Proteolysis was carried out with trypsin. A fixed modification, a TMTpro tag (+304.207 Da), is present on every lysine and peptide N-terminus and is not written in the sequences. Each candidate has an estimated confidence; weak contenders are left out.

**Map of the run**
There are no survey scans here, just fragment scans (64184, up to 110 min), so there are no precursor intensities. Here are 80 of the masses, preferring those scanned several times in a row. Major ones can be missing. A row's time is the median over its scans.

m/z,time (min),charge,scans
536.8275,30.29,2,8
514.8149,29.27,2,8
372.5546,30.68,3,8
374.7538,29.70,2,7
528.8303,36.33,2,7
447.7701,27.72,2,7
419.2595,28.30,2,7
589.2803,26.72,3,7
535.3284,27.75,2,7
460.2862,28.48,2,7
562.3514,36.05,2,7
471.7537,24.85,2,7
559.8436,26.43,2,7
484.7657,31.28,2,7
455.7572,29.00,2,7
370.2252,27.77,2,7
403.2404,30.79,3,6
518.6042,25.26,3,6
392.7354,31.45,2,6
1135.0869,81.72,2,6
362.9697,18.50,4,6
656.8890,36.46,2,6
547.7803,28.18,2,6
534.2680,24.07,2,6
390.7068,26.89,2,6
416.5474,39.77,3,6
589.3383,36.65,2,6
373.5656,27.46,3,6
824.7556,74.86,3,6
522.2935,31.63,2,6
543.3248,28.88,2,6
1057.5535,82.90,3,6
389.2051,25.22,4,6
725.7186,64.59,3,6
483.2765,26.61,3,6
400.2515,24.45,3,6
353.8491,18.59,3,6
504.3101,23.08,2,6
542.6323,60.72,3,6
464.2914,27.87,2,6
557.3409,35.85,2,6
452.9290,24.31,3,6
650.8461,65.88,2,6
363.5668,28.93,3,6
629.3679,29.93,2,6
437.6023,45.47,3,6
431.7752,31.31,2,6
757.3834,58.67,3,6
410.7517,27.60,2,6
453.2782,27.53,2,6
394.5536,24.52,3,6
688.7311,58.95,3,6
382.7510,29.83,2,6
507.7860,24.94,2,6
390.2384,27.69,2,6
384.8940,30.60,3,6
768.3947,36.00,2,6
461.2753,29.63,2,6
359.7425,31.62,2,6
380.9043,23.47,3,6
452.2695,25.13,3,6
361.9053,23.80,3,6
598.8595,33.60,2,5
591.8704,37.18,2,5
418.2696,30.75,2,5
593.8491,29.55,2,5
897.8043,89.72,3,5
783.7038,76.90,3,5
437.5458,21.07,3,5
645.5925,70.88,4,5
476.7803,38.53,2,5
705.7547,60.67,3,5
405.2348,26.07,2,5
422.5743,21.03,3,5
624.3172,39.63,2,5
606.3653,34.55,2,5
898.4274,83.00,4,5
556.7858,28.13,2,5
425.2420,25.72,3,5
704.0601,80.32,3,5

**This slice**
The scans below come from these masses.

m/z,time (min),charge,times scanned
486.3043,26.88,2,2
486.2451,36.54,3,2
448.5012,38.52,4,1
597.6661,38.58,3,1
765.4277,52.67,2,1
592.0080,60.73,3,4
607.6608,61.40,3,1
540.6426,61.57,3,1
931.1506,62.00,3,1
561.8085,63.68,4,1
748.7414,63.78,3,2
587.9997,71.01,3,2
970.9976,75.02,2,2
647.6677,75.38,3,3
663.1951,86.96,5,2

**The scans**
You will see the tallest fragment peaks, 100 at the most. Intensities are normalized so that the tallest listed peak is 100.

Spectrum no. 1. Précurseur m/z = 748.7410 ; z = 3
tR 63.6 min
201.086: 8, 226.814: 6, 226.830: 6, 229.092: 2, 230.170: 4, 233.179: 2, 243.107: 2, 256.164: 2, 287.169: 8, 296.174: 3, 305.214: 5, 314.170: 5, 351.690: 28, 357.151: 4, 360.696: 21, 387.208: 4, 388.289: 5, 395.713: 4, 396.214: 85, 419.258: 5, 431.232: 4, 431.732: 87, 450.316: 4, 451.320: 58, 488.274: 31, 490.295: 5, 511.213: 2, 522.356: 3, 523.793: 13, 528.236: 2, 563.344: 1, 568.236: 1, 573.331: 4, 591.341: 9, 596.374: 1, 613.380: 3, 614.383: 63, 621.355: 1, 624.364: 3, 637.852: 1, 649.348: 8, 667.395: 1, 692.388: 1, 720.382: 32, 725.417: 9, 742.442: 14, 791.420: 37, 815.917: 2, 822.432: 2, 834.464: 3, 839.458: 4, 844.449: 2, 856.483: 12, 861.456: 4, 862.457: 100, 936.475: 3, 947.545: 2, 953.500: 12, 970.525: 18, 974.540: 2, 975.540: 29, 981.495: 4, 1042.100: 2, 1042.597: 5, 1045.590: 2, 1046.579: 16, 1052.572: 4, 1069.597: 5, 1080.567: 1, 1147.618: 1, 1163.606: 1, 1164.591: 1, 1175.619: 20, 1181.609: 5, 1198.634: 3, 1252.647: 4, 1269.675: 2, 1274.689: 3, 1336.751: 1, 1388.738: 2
Proposed sequence: NATEAALAEVNNQYK (0.99)
Peak assignments: 451.320 [y1 +K]; 614.383 [y2 +Y]; 742.442 [y3 +Q]; 856.483 [y4 +N]; 970.525 [y5 +N]; 1069.597 [y6 +V]; 1198.634 [y7 +E]; 1269.675 [y8 +A]; 419.258 [b1 +N]; 490.295 [b2 +A]; 591.341 [b3 +T]; 720.382 [b4 +E]; 791.420 [b5 +A]; 862.457 [b6 +A]; 975.540 [b7 +L]; 1046.579 [b8 +A]; 1175.619 [b9 +E]; 1274.689 [b10 +V]; 1388.738 [b11 +N]; 596.374 [y2-H2O]; 725.417 [y3-NH3]; 839.458 [y4-NH3]; 953.500 [y5-NH3]; 1052.572 [y6-NH3]; 1181.609 [y7-NH3]; 1252.647 [y8-NH3]; 573.331 [b3-H2O]; 844.449 [b6-H2O]; 563.344 [a3]; 692.388 [a4]; 834.464 [a6]; 947.545 [a7]; 201.086 [int(EA)]; 229.092 [int(NN)]; 243.107 [int(NQ)]; 256.164 [int(AAL)]; 314.170 [int(LAE)]; 357.151 [int(NNQ)]; 305.214 [whole tag]

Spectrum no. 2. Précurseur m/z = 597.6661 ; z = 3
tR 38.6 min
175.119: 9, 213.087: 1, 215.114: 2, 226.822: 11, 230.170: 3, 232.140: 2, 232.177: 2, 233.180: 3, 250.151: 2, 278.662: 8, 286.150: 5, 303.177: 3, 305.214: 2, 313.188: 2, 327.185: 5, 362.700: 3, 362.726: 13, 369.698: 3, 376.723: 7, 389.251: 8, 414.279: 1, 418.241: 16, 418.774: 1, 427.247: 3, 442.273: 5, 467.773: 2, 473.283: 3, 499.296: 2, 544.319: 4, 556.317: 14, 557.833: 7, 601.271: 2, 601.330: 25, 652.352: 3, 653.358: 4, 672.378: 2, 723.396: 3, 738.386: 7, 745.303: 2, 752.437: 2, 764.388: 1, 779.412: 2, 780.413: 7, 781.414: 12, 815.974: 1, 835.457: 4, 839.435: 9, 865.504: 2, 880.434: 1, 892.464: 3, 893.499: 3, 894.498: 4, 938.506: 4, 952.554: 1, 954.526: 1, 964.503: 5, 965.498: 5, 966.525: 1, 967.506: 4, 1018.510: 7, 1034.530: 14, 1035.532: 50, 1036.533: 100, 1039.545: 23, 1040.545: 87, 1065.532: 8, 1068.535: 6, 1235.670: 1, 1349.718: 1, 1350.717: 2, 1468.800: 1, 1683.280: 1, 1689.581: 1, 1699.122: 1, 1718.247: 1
Proposed sequence: HGGPVTVTHPDITR (0.99)
Peak assignments: 175.119 [y1 +R]; 389.251 [y3 +IT]; 601.330 [y5 +PD]; 738.386 [y6 +H]; 369.698 [y6^2]; 839.435 [y7 +T]; 938.506 [y8 +V]; 1039.545 [y9 +T]; 1235.670 [y11 +PV]; 1349.718 [y13 +GG]; 442.273 [b1 +H]; 499.296 [b2 +G]; 250.151 [b2^2]; 556.317 [b3 +G]; 278.662 [b3^2]; 327.185 [b4^2 +P]; 752.437 [b5 +V]; 376.723 [b5^2]; 427.247 [b6^2 +T]; 952.554 [b7 +V]; 418.241 [b6-H2O^2]; 467.773 [b7-H2O^2]; 414.279 [a1]; 305.214 [whole tag]; 1350.717 [y13 M+1]

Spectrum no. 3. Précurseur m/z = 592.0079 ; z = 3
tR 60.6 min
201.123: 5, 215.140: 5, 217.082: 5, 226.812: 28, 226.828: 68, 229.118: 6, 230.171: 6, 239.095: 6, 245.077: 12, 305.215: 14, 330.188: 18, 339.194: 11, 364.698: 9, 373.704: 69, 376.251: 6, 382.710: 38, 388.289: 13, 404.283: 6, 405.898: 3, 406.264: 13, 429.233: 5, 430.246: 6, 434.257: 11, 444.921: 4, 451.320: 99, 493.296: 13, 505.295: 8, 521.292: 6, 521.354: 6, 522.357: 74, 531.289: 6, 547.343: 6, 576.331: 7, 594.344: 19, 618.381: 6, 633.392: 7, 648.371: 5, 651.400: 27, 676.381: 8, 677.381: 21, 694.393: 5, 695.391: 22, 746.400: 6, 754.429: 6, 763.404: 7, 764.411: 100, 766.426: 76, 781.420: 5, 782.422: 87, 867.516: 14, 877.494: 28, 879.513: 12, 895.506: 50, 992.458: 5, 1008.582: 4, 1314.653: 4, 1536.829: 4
Proposed sequence: unknown

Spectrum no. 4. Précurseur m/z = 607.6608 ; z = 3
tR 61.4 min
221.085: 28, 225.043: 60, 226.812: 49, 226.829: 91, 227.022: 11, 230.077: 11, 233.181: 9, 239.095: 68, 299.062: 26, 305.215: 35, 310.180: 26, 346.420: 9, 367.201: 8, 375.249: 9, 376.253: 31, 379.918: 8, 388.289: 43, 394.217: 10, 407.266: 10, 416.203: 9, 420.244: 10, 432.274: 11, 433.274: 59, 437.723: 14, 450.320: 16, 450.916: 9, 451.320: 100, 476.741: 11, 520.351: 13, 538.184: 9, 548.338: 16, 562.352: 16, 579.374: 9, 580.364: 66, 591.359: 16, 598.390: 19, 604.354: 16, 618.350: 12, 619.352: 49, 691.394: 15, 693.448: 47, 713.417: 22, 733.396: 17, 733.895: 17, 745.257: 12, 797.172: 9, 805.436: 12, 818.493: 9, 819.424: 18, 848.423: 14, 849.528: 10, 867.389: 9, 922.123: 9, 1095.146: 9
Proposed sequence: DLASNM[Oxidation]GVDFK (0.99)
Peak assignments: 451.320 [y1 +K]; 598.390 [y2 +F]; 713.417 [y3 +D]; 420.244 [b1 +D]; 604.354 [b3 +LA]; 691.394 [b4 +S]; 805.436 [b5 +N]; 305.215 [whole tag]

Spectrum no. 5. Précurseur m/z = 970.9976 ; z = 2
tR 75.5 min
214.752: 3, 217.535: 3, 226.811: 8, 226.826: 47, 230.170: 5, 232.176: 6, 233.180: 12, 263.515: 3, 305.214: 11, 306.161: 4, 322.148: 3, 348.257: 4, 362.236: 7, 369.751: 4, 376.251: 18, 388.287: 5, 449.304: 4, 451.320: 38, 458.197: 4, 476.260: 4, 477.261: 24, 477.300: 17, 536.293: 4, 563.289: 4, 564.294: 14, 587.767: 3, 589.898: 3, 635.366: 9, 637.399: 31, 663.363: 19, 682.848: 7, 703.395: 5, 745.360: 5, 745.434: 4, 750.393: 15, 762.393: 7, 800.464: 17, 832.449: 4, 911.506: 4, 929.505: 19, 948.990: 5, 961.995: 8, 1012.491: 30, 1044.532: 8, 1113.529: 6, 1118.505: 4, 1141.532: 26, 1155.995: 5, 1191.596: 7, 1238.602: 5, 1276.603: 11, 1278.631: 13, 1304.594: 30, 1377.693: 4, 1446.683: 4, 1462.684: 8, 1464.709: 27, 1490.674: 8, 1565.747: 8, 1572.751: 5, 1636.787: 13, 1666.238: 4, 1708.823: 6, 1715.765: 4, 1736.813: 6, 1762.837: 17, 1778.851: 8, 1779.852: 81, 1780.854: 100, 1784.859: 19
Proposed sequence: GDSVSFDEYWK (0.99)
Peak assignments: 451.320 [y1 +K]; 637.399 [y2 +W]; 800.464 [y3 +Y]; 929.505 [y4 +E]; 1044.532 [y5 +D]; 1191.596 [y6 +F]; 1278.631 [y7 +S]; 1377.693 [y8 +V]; 362.236 [b1 +G]; 477.261 [b2 +D]; 564.294 [b3 +S]; 663.363 [b4 +V]; 750.393 [b5 +S]; 1012.491 [b7 +FD]; 1141.532 [b8 +E]; 1304.594 [b9 +Y]; 1490.674 [b10 +W]; 635.366 [a4]; 1276.603 [a9]; 1462.684 [a10]; 961.995 [precursor-H2O^2]; 305.214 [whole tag]

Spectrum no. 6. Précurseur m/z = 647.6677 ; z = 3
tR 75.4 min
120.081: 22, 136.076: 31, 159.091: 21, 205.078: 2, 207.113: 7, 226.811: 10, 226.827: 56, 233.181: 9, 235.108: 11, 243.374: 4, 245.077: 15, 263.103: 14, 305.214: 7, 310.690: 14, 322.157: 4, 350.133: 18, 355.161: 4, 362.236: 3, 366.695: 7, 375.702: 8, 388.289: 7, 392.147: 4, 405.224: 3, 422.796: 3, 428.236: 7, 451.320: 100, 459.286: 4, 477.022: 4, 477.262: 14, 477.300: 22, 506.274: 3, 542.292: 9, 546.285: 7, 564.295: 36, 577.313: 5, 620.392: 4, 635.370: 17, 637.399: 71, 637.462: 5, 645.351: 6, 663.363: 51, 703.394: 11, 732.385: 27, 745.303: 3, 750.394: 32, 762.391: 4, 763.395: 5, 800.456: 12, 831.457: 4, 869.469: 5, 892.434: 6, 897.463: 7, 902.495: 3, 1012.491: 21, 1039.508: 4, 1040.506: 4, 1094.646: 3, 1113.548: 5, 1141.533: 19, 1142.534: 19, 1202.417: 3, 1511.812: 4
The same neutral mass as scan 5, in a different charge state and at about the same time. The peaks in common include that scan's b3, b4, b5, b7, b8, y1, y2 and y3.
Proposed sequence: GDSVSFDEYWK (0.99)
Peak assignments: 451.320 [y1 +K]; 637.399 [y2 +W]; 800.456 [y3 +Y]; 362.236 [b1 +G]; 477.262 [b2 +D]; 564.295 [b3 +S]; 663.363 [b4 +V]; 750.394 [b5 +S]; 897.463 [b6 +F]; 1012.491 [b7 +D]; 1141.533 [b8 +E]; 310.690 [y2-NH3^2]; 546.285 [b3-H2O]; 645.351 [b4-H2O]; 732.385 [b5-H2O]; 635.370 [a4]; 869.469 [a6]; 207.113 [int(SF-CO)]; 235.108 [int(SF)]; 245.077 [int(DE)]; 263.103 [int(FD)]; 350.133 [int(SFD)]; 392.147 [int(FDE)]; 120.081 [immonium F]; 136.076 [immonium Y]; 159.091 [immonium W]; 305.214 [whole tag]; 1142.534 [b8 M+1]

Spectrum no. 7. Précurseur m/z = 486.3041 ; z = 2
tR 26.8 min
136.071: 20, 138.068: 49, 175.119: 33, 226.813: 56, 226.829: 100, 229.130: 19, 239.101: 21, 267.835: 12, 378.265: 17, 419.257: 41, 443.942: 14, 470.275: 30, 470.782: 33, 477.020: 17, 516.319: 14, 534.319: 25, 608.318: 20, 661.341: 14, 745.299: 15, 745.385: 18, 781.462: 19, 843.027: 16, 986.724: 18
Proposed sequence: unknown

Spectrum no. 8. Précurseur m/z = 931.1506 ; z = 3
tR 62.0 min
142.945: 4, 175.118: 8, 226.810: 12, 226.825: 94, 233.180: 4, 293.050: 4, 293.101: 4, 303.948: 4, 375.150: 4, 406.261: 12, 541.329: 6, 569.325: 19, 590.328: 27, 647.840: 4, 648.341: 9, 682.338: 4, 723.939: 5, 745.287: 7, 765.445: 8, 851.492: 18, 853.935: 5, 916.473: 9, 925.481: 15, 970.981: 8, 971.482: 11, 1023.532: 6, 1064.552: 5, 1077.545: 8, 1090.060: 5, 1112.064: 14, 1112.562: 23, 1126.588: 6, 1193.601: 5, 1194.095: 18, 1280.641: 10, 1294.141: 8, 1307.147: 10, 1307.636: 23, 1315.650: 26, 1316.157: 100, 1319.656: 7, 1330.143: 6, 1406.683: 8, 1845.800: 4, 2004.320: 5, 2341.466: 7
Proposed sequence: TYPVTSNTTVEDRGDVLVYTTR (0.90)
Peak assignments: 175.118 [y1 +R]; 851.492 [y7]; 590.328 [y10^2 +RGD]; 647.840 [y11^2 +D]; 1112.064 [y20^2]; 1193.601 [y21^2 +Y]; 406.261 [b1 +T]; 569.325 [b2 +Y]; 765.445 [b4 +PV]; 970.981 [b15^2]; 1126.588 [b18^2 +VLV]; 1406.683 [y12-NH3]; 853.935 [y15-H2O^2]; 541.329 [a2]; 925.481 [precursor-NH3^3]; 971.482 [b15^2 M+1]; 1112.562 [y20^2 M+1]

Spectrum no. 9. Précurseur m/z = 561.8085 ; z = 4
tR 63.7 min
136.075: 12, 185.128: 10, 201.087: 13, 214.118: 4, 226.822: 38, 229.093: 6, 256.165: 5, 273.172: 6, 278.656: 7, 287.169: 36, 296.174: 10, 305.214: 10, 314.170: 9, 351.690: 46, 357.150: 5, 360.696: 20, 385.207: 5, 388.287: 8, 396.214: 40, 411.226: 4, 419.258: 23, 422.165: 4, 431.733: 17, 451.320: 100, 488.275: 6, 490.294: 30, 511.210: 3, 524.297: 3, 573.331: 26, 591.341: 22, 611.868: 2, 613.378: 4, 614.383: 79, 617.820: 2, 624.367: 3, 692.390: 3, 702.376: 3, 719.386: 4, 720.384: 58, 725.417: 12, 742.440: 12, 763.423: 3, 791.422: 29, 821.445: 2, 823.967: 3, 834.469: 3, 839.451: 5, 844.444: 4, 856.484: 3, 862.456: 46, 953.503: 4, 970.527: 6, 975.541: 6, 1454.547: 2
Same neutral mass as scan 1, in a different charge state and at about the same time. Shared peaks include that scan's b5, b6, b7, y1, y2, y3, y4 and y5.
Proposed sequence: NATEAALAEVNNQYK (0.99)
Peak assignments: 451.320 [y1 +K]; 614.383 [y2 +Y]; 742.440 [y3 +Q]; 856.484 [y4 +N]; 970.527 [y5 +N]; 419.258 [b1 +N]; 490.294 [b2 +A]; 591.341 [b3 +T]; 720.384 [b4 +E]; 791.422 [b5 +A]; 862.456 [b6 +A]; 975.541 [b7 +L]; 725.417 [y3-NH3]; 839.451 [y4-NH3]; 953.503 [y5-NH3]; 573.331 [b3-H2O]; 702.376 [b4-H2O]; 844.444 [b6-H2O]; 692.390 [a4]; 763.423 [a5]; 834.469 [a6]; 185.128 [int(AL)]; 201.087 [int(EA)]; 214.118 [int(VN)]; 229.093 [int(NN)]; 256.165 [int(AAL)]; 314.170 [int(LAE)]; 357.150 [int(NNQ)]; 385.207 [int(EAAL)]; 136.075 [immonium Y]; 305.214 [whole tag]

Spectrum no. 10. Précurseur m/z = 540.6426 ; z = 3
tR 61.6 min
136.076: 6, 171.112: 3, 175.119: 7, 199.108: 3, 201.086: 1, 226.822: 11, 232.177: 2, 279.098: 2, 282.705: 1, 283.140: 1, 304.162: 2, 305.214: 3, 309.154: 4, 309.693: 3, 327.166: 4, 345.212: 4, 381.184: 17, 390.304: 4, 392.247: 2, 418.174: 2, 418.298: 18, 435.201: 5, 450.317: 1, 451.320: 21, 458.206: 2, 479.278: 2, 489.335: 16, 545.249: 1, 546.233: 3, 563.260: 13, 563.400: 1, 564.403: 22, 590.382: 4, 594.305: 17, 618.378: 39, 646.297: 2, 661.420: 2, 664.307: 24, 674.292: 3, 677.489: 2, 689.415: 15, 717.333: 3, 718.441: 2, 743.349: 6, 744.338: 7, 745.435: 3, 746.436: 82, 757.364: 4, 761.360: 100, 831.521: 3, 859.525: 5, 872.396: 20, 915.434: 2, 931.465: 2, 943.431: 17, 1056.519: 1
Proposed sequence: SSDYDAIIK (0.99)
Peak assignments: 451.320 [y1 +K]; 564.403 [y2 +I]; 282.705 [y2^2]; 677.489 [y3 +I]; 392.247 [b1 +S]; 479.278 [b2 +S]; 594.305 [b3 +D]; 757.364 [b4 +Y]; 872.396 [b5 +D]; 943.431 [b6 +A]; 1056.519 [b7 +I]; 915.434 [a6]; 136.076 [immonium Y]; 305.214 [whole tag]
Probably mixed in: LAEAGIPTQMER, 3+, precursor 540.63. Ions: 175.119 [y1]; 304.162 [y2]; 435.201 [y3]; 489.335 [b2]; 563.260 [y4]; 618.378 [b3]; 664.307 [y5]; 689.415 [b4]; 746.436 [b5]; 761.360 [y6]; 859.525 [b6]; 931.465 [y8]

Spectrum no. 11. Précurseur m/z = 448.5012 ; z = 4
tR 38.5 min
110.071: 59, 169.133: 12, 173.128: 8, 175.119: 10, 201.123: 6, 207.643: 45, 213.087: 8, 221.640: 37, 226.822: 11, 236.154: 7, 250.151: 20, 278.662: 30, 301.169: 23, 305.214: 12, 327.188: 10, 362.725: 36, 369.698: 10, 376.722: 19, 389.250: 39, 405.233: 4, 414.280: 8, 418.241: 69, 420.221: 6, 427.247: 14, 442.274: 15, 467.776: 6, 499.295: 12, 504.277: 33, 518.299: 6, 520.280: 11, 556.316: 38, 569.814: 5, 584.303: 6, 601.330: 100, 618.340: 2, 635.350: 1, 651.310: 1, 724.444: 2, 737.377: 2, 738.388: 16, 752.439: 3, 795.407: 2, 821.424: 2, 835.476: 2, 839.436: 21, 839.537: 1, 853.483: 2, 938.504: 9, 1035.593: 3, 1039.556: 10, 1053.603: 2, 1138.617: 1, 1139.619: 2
The same neutral mass as scan 2, at another charge and at about the same time. Recurring here: scan 2's y1, y3, y5, y6, y6^2, y7, y8 and y9.
Proposed sequence: HGGPVTVTHPDITR (0.99)
Peak assignments: 175.119 [y1 +R]; 389.250 [y3 +IT]; 504.277 [y4 +D]; 601.330 [y5 +P]; 301.169 [y5^2]; 738.388 [y6 +H]; 369.698 [y6^2]; 839.436 [y7 +T]; 420.221 [y7^2]; 938.504 [y8 +V]; 1039.556 [y9 +T]; 520.280 [y9^2]; 1138.617 [y10 +V]; 569.814 [y10^2]; 618.340 [y11^2 +P]; 442.274 [b1 +H]; 221.640 [b1^2]; 499.295 [b2 +G]; 250.151 [b2^2]; 556.316 [b3 +G]; 278.662 [b3^2]; 327.188 [b4^2 +P]; 752.439 [b5 +V]; 376.722 [b5^2]; 853.483 [b6 +T]; 427.247 [b6^2]; 1053.603 [b8 +VT]; 584.303 [y5-NH3]; 821.424 [y7-H2O]; 835.476 [b6-H2O]; 418.241 [b6-H2O^2]; 467.776 [b7-H2O^2]; 1035.593 [b8-H2O]; 518.299 [b8-H2O^2]; 414.280 [a1]; 724.444 [a5]; 173.128 [int(VT-CO)]; 201.123 [int(VT)]; 213.087 [int(PD)]; 635.350 [int(PVTVTH)]; 110.071 [immonium H]; 305.214 [whole tag]; 1139.619 [y10 M+1]

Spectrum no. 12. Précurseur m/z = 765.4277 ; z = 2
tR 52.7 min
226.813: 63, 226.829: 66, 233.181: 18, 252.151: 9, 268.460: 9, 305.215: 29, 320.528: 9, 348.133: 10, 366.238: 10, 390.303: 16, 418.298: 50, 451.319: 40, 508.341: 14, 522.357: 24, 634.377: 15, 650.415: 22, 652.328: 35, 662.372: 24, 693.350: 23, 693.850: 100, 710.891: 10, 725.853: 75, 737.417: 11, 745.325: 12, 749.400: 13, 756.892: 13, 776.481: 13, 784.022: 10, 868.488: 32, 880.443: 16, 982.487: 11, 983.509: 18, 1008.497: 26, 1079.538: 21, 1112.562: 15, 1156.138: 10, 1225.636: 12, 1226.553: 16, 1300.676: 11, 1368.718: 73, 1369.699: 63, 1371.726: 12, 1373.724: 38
Proposed sequence: IEDSMQAK (0.99)
Peak assignments: 451.319 [y1 +K]; 522.357 [y2 +A]; 650.415 [y3 +Q]; 868.488 [y5 +SM]; 983.509 [y6 +D]; 1112.562 [y7 +E]; 418.298 [b1 +I]; 662.372 [b3 +ED]; 749.400 [b4 +S]; 880.443 [b5 +M]; 1008.497 [b6 +Q]; 1079.538 [b7 +A]; 390.303 [a1]; 634.377 [a3]; 305.215 [whole tag]

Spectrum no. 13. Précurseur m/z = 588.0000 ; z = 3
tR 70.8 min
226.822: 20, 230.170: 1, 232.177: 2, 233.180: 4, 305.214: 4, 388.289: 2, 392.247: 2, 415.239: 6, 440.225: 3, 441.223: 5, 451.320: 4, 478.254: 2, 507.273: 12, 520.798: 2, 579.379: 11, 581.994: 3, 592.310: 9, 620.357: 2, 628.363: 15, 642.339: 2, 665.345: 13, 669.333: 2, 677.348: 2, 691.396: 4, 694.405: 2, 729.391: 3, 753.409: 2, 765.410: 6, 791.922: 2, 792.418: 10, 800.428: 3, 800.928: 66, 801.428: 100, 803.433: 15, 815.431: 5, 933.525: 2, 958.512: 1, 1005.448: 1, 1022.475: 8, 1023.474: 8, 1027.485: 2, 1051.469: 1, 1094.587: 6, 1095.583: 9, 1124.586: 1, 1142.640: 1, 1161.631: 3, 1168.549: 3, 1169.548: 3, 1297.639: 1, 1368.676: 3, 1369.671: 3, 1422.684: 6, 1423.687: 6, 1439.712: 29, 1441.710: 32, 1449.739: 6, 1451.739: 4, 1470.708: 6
Proposed sequence: SDLALELDGAK with a sodium ion in place of a proton (+21.982 Da); the site is not settled (0.40)
Peak assignments: 451.320 [y1 +K]; 579.379 [y3 +GA]; 415.239 [y5^2 +LD[Cation:Na]]; 958.512 [y6 +E]; 1142.640 [y8 +AL]; 628.363 [y9^2 +L]; 392.247 [b1 +S]; 507.273 [b2 +D]; 620.357 [b3 +L]; 691.396 [b4 +A]; 933.525 [b6 +LE]; 581.994 [precursor-H2O^3]; 305.214 [whole tag]

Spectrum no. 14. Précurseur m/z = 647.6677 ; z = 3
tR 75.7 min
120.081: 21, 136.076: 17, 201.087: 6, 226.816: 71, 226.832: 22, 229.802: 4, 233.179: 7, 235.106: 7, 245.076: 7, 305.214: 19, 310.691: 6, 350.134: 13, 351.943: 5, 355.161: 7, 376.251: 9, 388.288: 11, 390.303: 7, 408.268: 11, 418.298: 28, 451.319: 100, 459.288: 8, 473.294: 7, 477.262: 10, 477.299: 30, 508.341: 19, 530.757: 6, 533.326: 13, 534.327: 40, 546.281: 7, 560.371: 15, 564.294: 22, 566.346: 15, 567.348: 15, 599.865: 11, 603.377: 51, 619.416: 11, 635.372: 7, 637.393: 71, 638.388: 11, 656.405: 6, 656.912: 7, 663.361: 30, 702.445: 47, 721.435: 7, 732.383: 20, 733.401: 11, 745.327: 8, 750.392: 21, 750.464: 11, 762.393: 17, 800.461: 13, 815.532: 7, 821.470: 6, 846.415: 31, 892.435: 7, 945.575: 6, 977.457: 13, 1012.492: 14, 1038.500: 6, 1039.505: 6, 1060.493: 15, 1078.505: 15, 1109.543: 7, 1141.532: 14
Same precursor as scan 6 and at about the same time. The peaks in common include scan 6's b3, b4, b5, b7, b8, y1, y2 and y3.
Proposed sequence: GDSVSFDEYWK (0.99)
Peak assignments: 451.319 [y1 +K]; 637.393 [y2 +W]; 800.461 [y3 +Y]; 477.262 [b2 +GD]; 564.294 [b3 +S]; 663.361 [b4 +V]; 750.392 [b5 +S]; 1012.492 [b7 +FD]; 1141.532 [b8 +E]; 310.691 [y2-NH3^2]; 546.281 [b3-H2O]; 732.383 [b5-H2O]; 635.372 [a4]; 350.134 [int(SFD)]; 120.081 [immonium F]; 136.076 [immonium Y]; 305.214 [whole tag]

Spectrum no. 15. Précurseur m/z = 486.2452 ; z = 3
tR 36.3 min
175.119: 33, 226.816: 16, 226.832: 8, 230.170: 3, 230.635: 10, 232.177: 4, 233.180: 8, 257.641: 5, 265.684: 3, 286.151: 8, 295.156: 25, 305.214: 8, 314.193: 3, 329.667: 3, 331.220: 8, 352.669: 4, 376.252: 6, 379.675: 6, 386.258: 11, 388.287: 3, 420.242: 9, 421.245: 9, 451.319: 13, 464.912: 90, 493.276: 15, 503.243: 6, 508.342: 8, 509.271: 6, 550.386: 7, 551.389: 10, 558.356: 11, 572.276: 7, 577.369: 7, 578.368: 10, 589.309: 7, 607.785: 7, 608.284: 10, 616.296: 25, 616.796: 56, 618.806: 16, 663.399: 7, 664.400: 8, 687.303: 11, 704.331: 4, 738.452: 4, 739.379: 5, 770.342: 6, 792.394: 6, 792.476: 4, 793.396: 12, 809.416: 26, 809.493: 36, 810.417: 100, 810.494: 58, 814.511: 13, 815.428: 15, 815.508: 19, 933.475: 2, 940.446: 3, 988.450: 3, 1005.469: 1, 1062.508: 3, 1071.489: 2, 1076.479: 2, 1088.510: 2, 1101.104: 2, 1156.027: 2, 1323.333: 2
Proposed sequence: M[Oxidation]GIMDEERR (0.98)
Peak assignments: 175.119 [y1 +R]; 331.220 [y2 +R]; 230.635 [y3^2 +E]; 589.309 [y4 +E]; 295.156 [y4^2]; 704.331 [y5 +D]; 352.669 [y5^2]; 1005.469 [y8 +GIM]; 503.243 [y8^2]; 509.271 [b2 +M[Oxidation]G]; 314.193 [y2-NH3]; 572.276 [y4-NH3]; 286.151 [y4-H2O^2]; 687.303 [y5-NH3]; 988.450 [y8-NH3]; 558.356 [b3-CH4SO]; 1062.508 [b7-CH4SO]; 464.912 [precursor-CH4SO^3]; 305.214 [whole tag]

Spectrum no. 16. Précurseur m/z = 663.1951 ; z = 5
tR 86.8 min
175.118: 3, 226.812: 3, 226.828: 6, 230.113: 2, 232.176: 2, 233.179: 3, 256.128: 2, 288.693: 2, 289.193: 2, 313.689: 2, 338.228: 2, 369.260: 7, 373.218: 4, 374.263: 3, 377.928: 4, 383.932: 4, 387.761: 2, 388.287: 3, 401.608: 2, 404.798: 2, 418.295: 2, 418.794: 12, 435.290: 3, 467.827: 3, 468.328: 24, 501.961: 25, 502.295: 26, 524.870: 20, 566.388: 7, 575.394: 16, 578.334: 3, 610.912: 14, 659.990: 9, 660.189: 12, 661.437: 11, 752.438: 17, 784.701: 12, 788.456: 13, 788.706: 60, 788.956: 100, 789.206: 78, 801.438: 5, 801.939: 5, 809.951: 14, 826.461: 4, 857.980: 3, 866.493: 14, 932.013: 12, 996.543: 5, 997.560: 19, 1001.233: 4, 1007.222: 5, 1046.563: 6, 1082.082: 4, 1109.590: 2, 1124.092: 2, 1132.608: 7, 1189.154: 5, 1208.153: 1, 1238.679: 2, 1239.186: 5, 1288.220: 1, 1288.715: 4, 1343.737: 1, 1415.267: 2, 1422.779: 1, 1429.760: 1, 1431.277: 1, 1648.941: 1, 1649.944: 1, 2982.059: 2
Proposed sequence: KVVITATQMLDSMIKNPRPTR (0.99)
Peak assignments: 175.118 [y1 +R]; 373.218 [y3 +PT]; 313.689 [y5^2 +PR]; 752.438 [y10^2]; 501.961 [y10^3]; 809.951 [y11^2 +D]; 866.493 [y12^2 +L]; 932.013 [y13^2 +M]; 1046.563 [y15^2 +TQ]; 1082.082 [y16^2 +A]; 1132.608 [y17^2 +T]; 1189.154 [y18^2 +I]; 1238.679 [y19^2 +V]; 1288.220 [y20^2 +V]; 369.260 [b1^2 +K]; 418.794 [b2^2 +V]; 468.328 [b3^2 +V]; 524.870 [b4^2 +I]; 575.394 [b5^2 +T]; 610.912 [b6^2 +A]; 661.437 [b7^2 +T]; 801.438 [y11-NH3^2]; 857.980 [y12-NH3^2]; 1124.092 [y17-NH3^2]; 566.388 [b5-H2O^2]; 502.295 [y10^3 M+1]; 801.939 [y11-NH3^2 M+1]; 1239.186 [y19^2 M+1]; 1288.715 [y20^2 M+1]

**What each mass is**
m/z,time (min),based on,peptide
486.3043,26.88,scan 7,unknown
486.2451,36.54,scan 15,M[Oxidation]GIMDEERR
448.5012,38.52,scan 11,HGGPVTVTHPDITR
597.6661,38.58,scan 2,HGGPVTVTHPDITR
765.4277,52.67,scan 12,IEDSMQAK
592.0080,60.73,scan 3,unknown
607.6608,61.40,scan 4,DLASNM[Oxidation]GVDFK
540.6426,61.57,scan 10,SSDYDAIIK
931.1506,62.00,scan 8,TYPVTSNTTVEDRGDVLVYTTR
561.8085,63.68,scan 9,NATEAALAEVNNQYK
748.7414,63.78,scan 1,NATEAALAEVNNQYK
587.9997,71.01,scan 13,"SDLALELDGAK, carrying a sodium ion in place of a proton (+21.982 Da) at an undetermined site (only a guess)"
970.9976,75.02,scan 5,GDSVSFDEYWK
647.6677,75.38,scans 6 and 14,GDSVSFDEYWK
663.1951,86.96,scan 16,KVVITATQMLDSMIKNPRPTR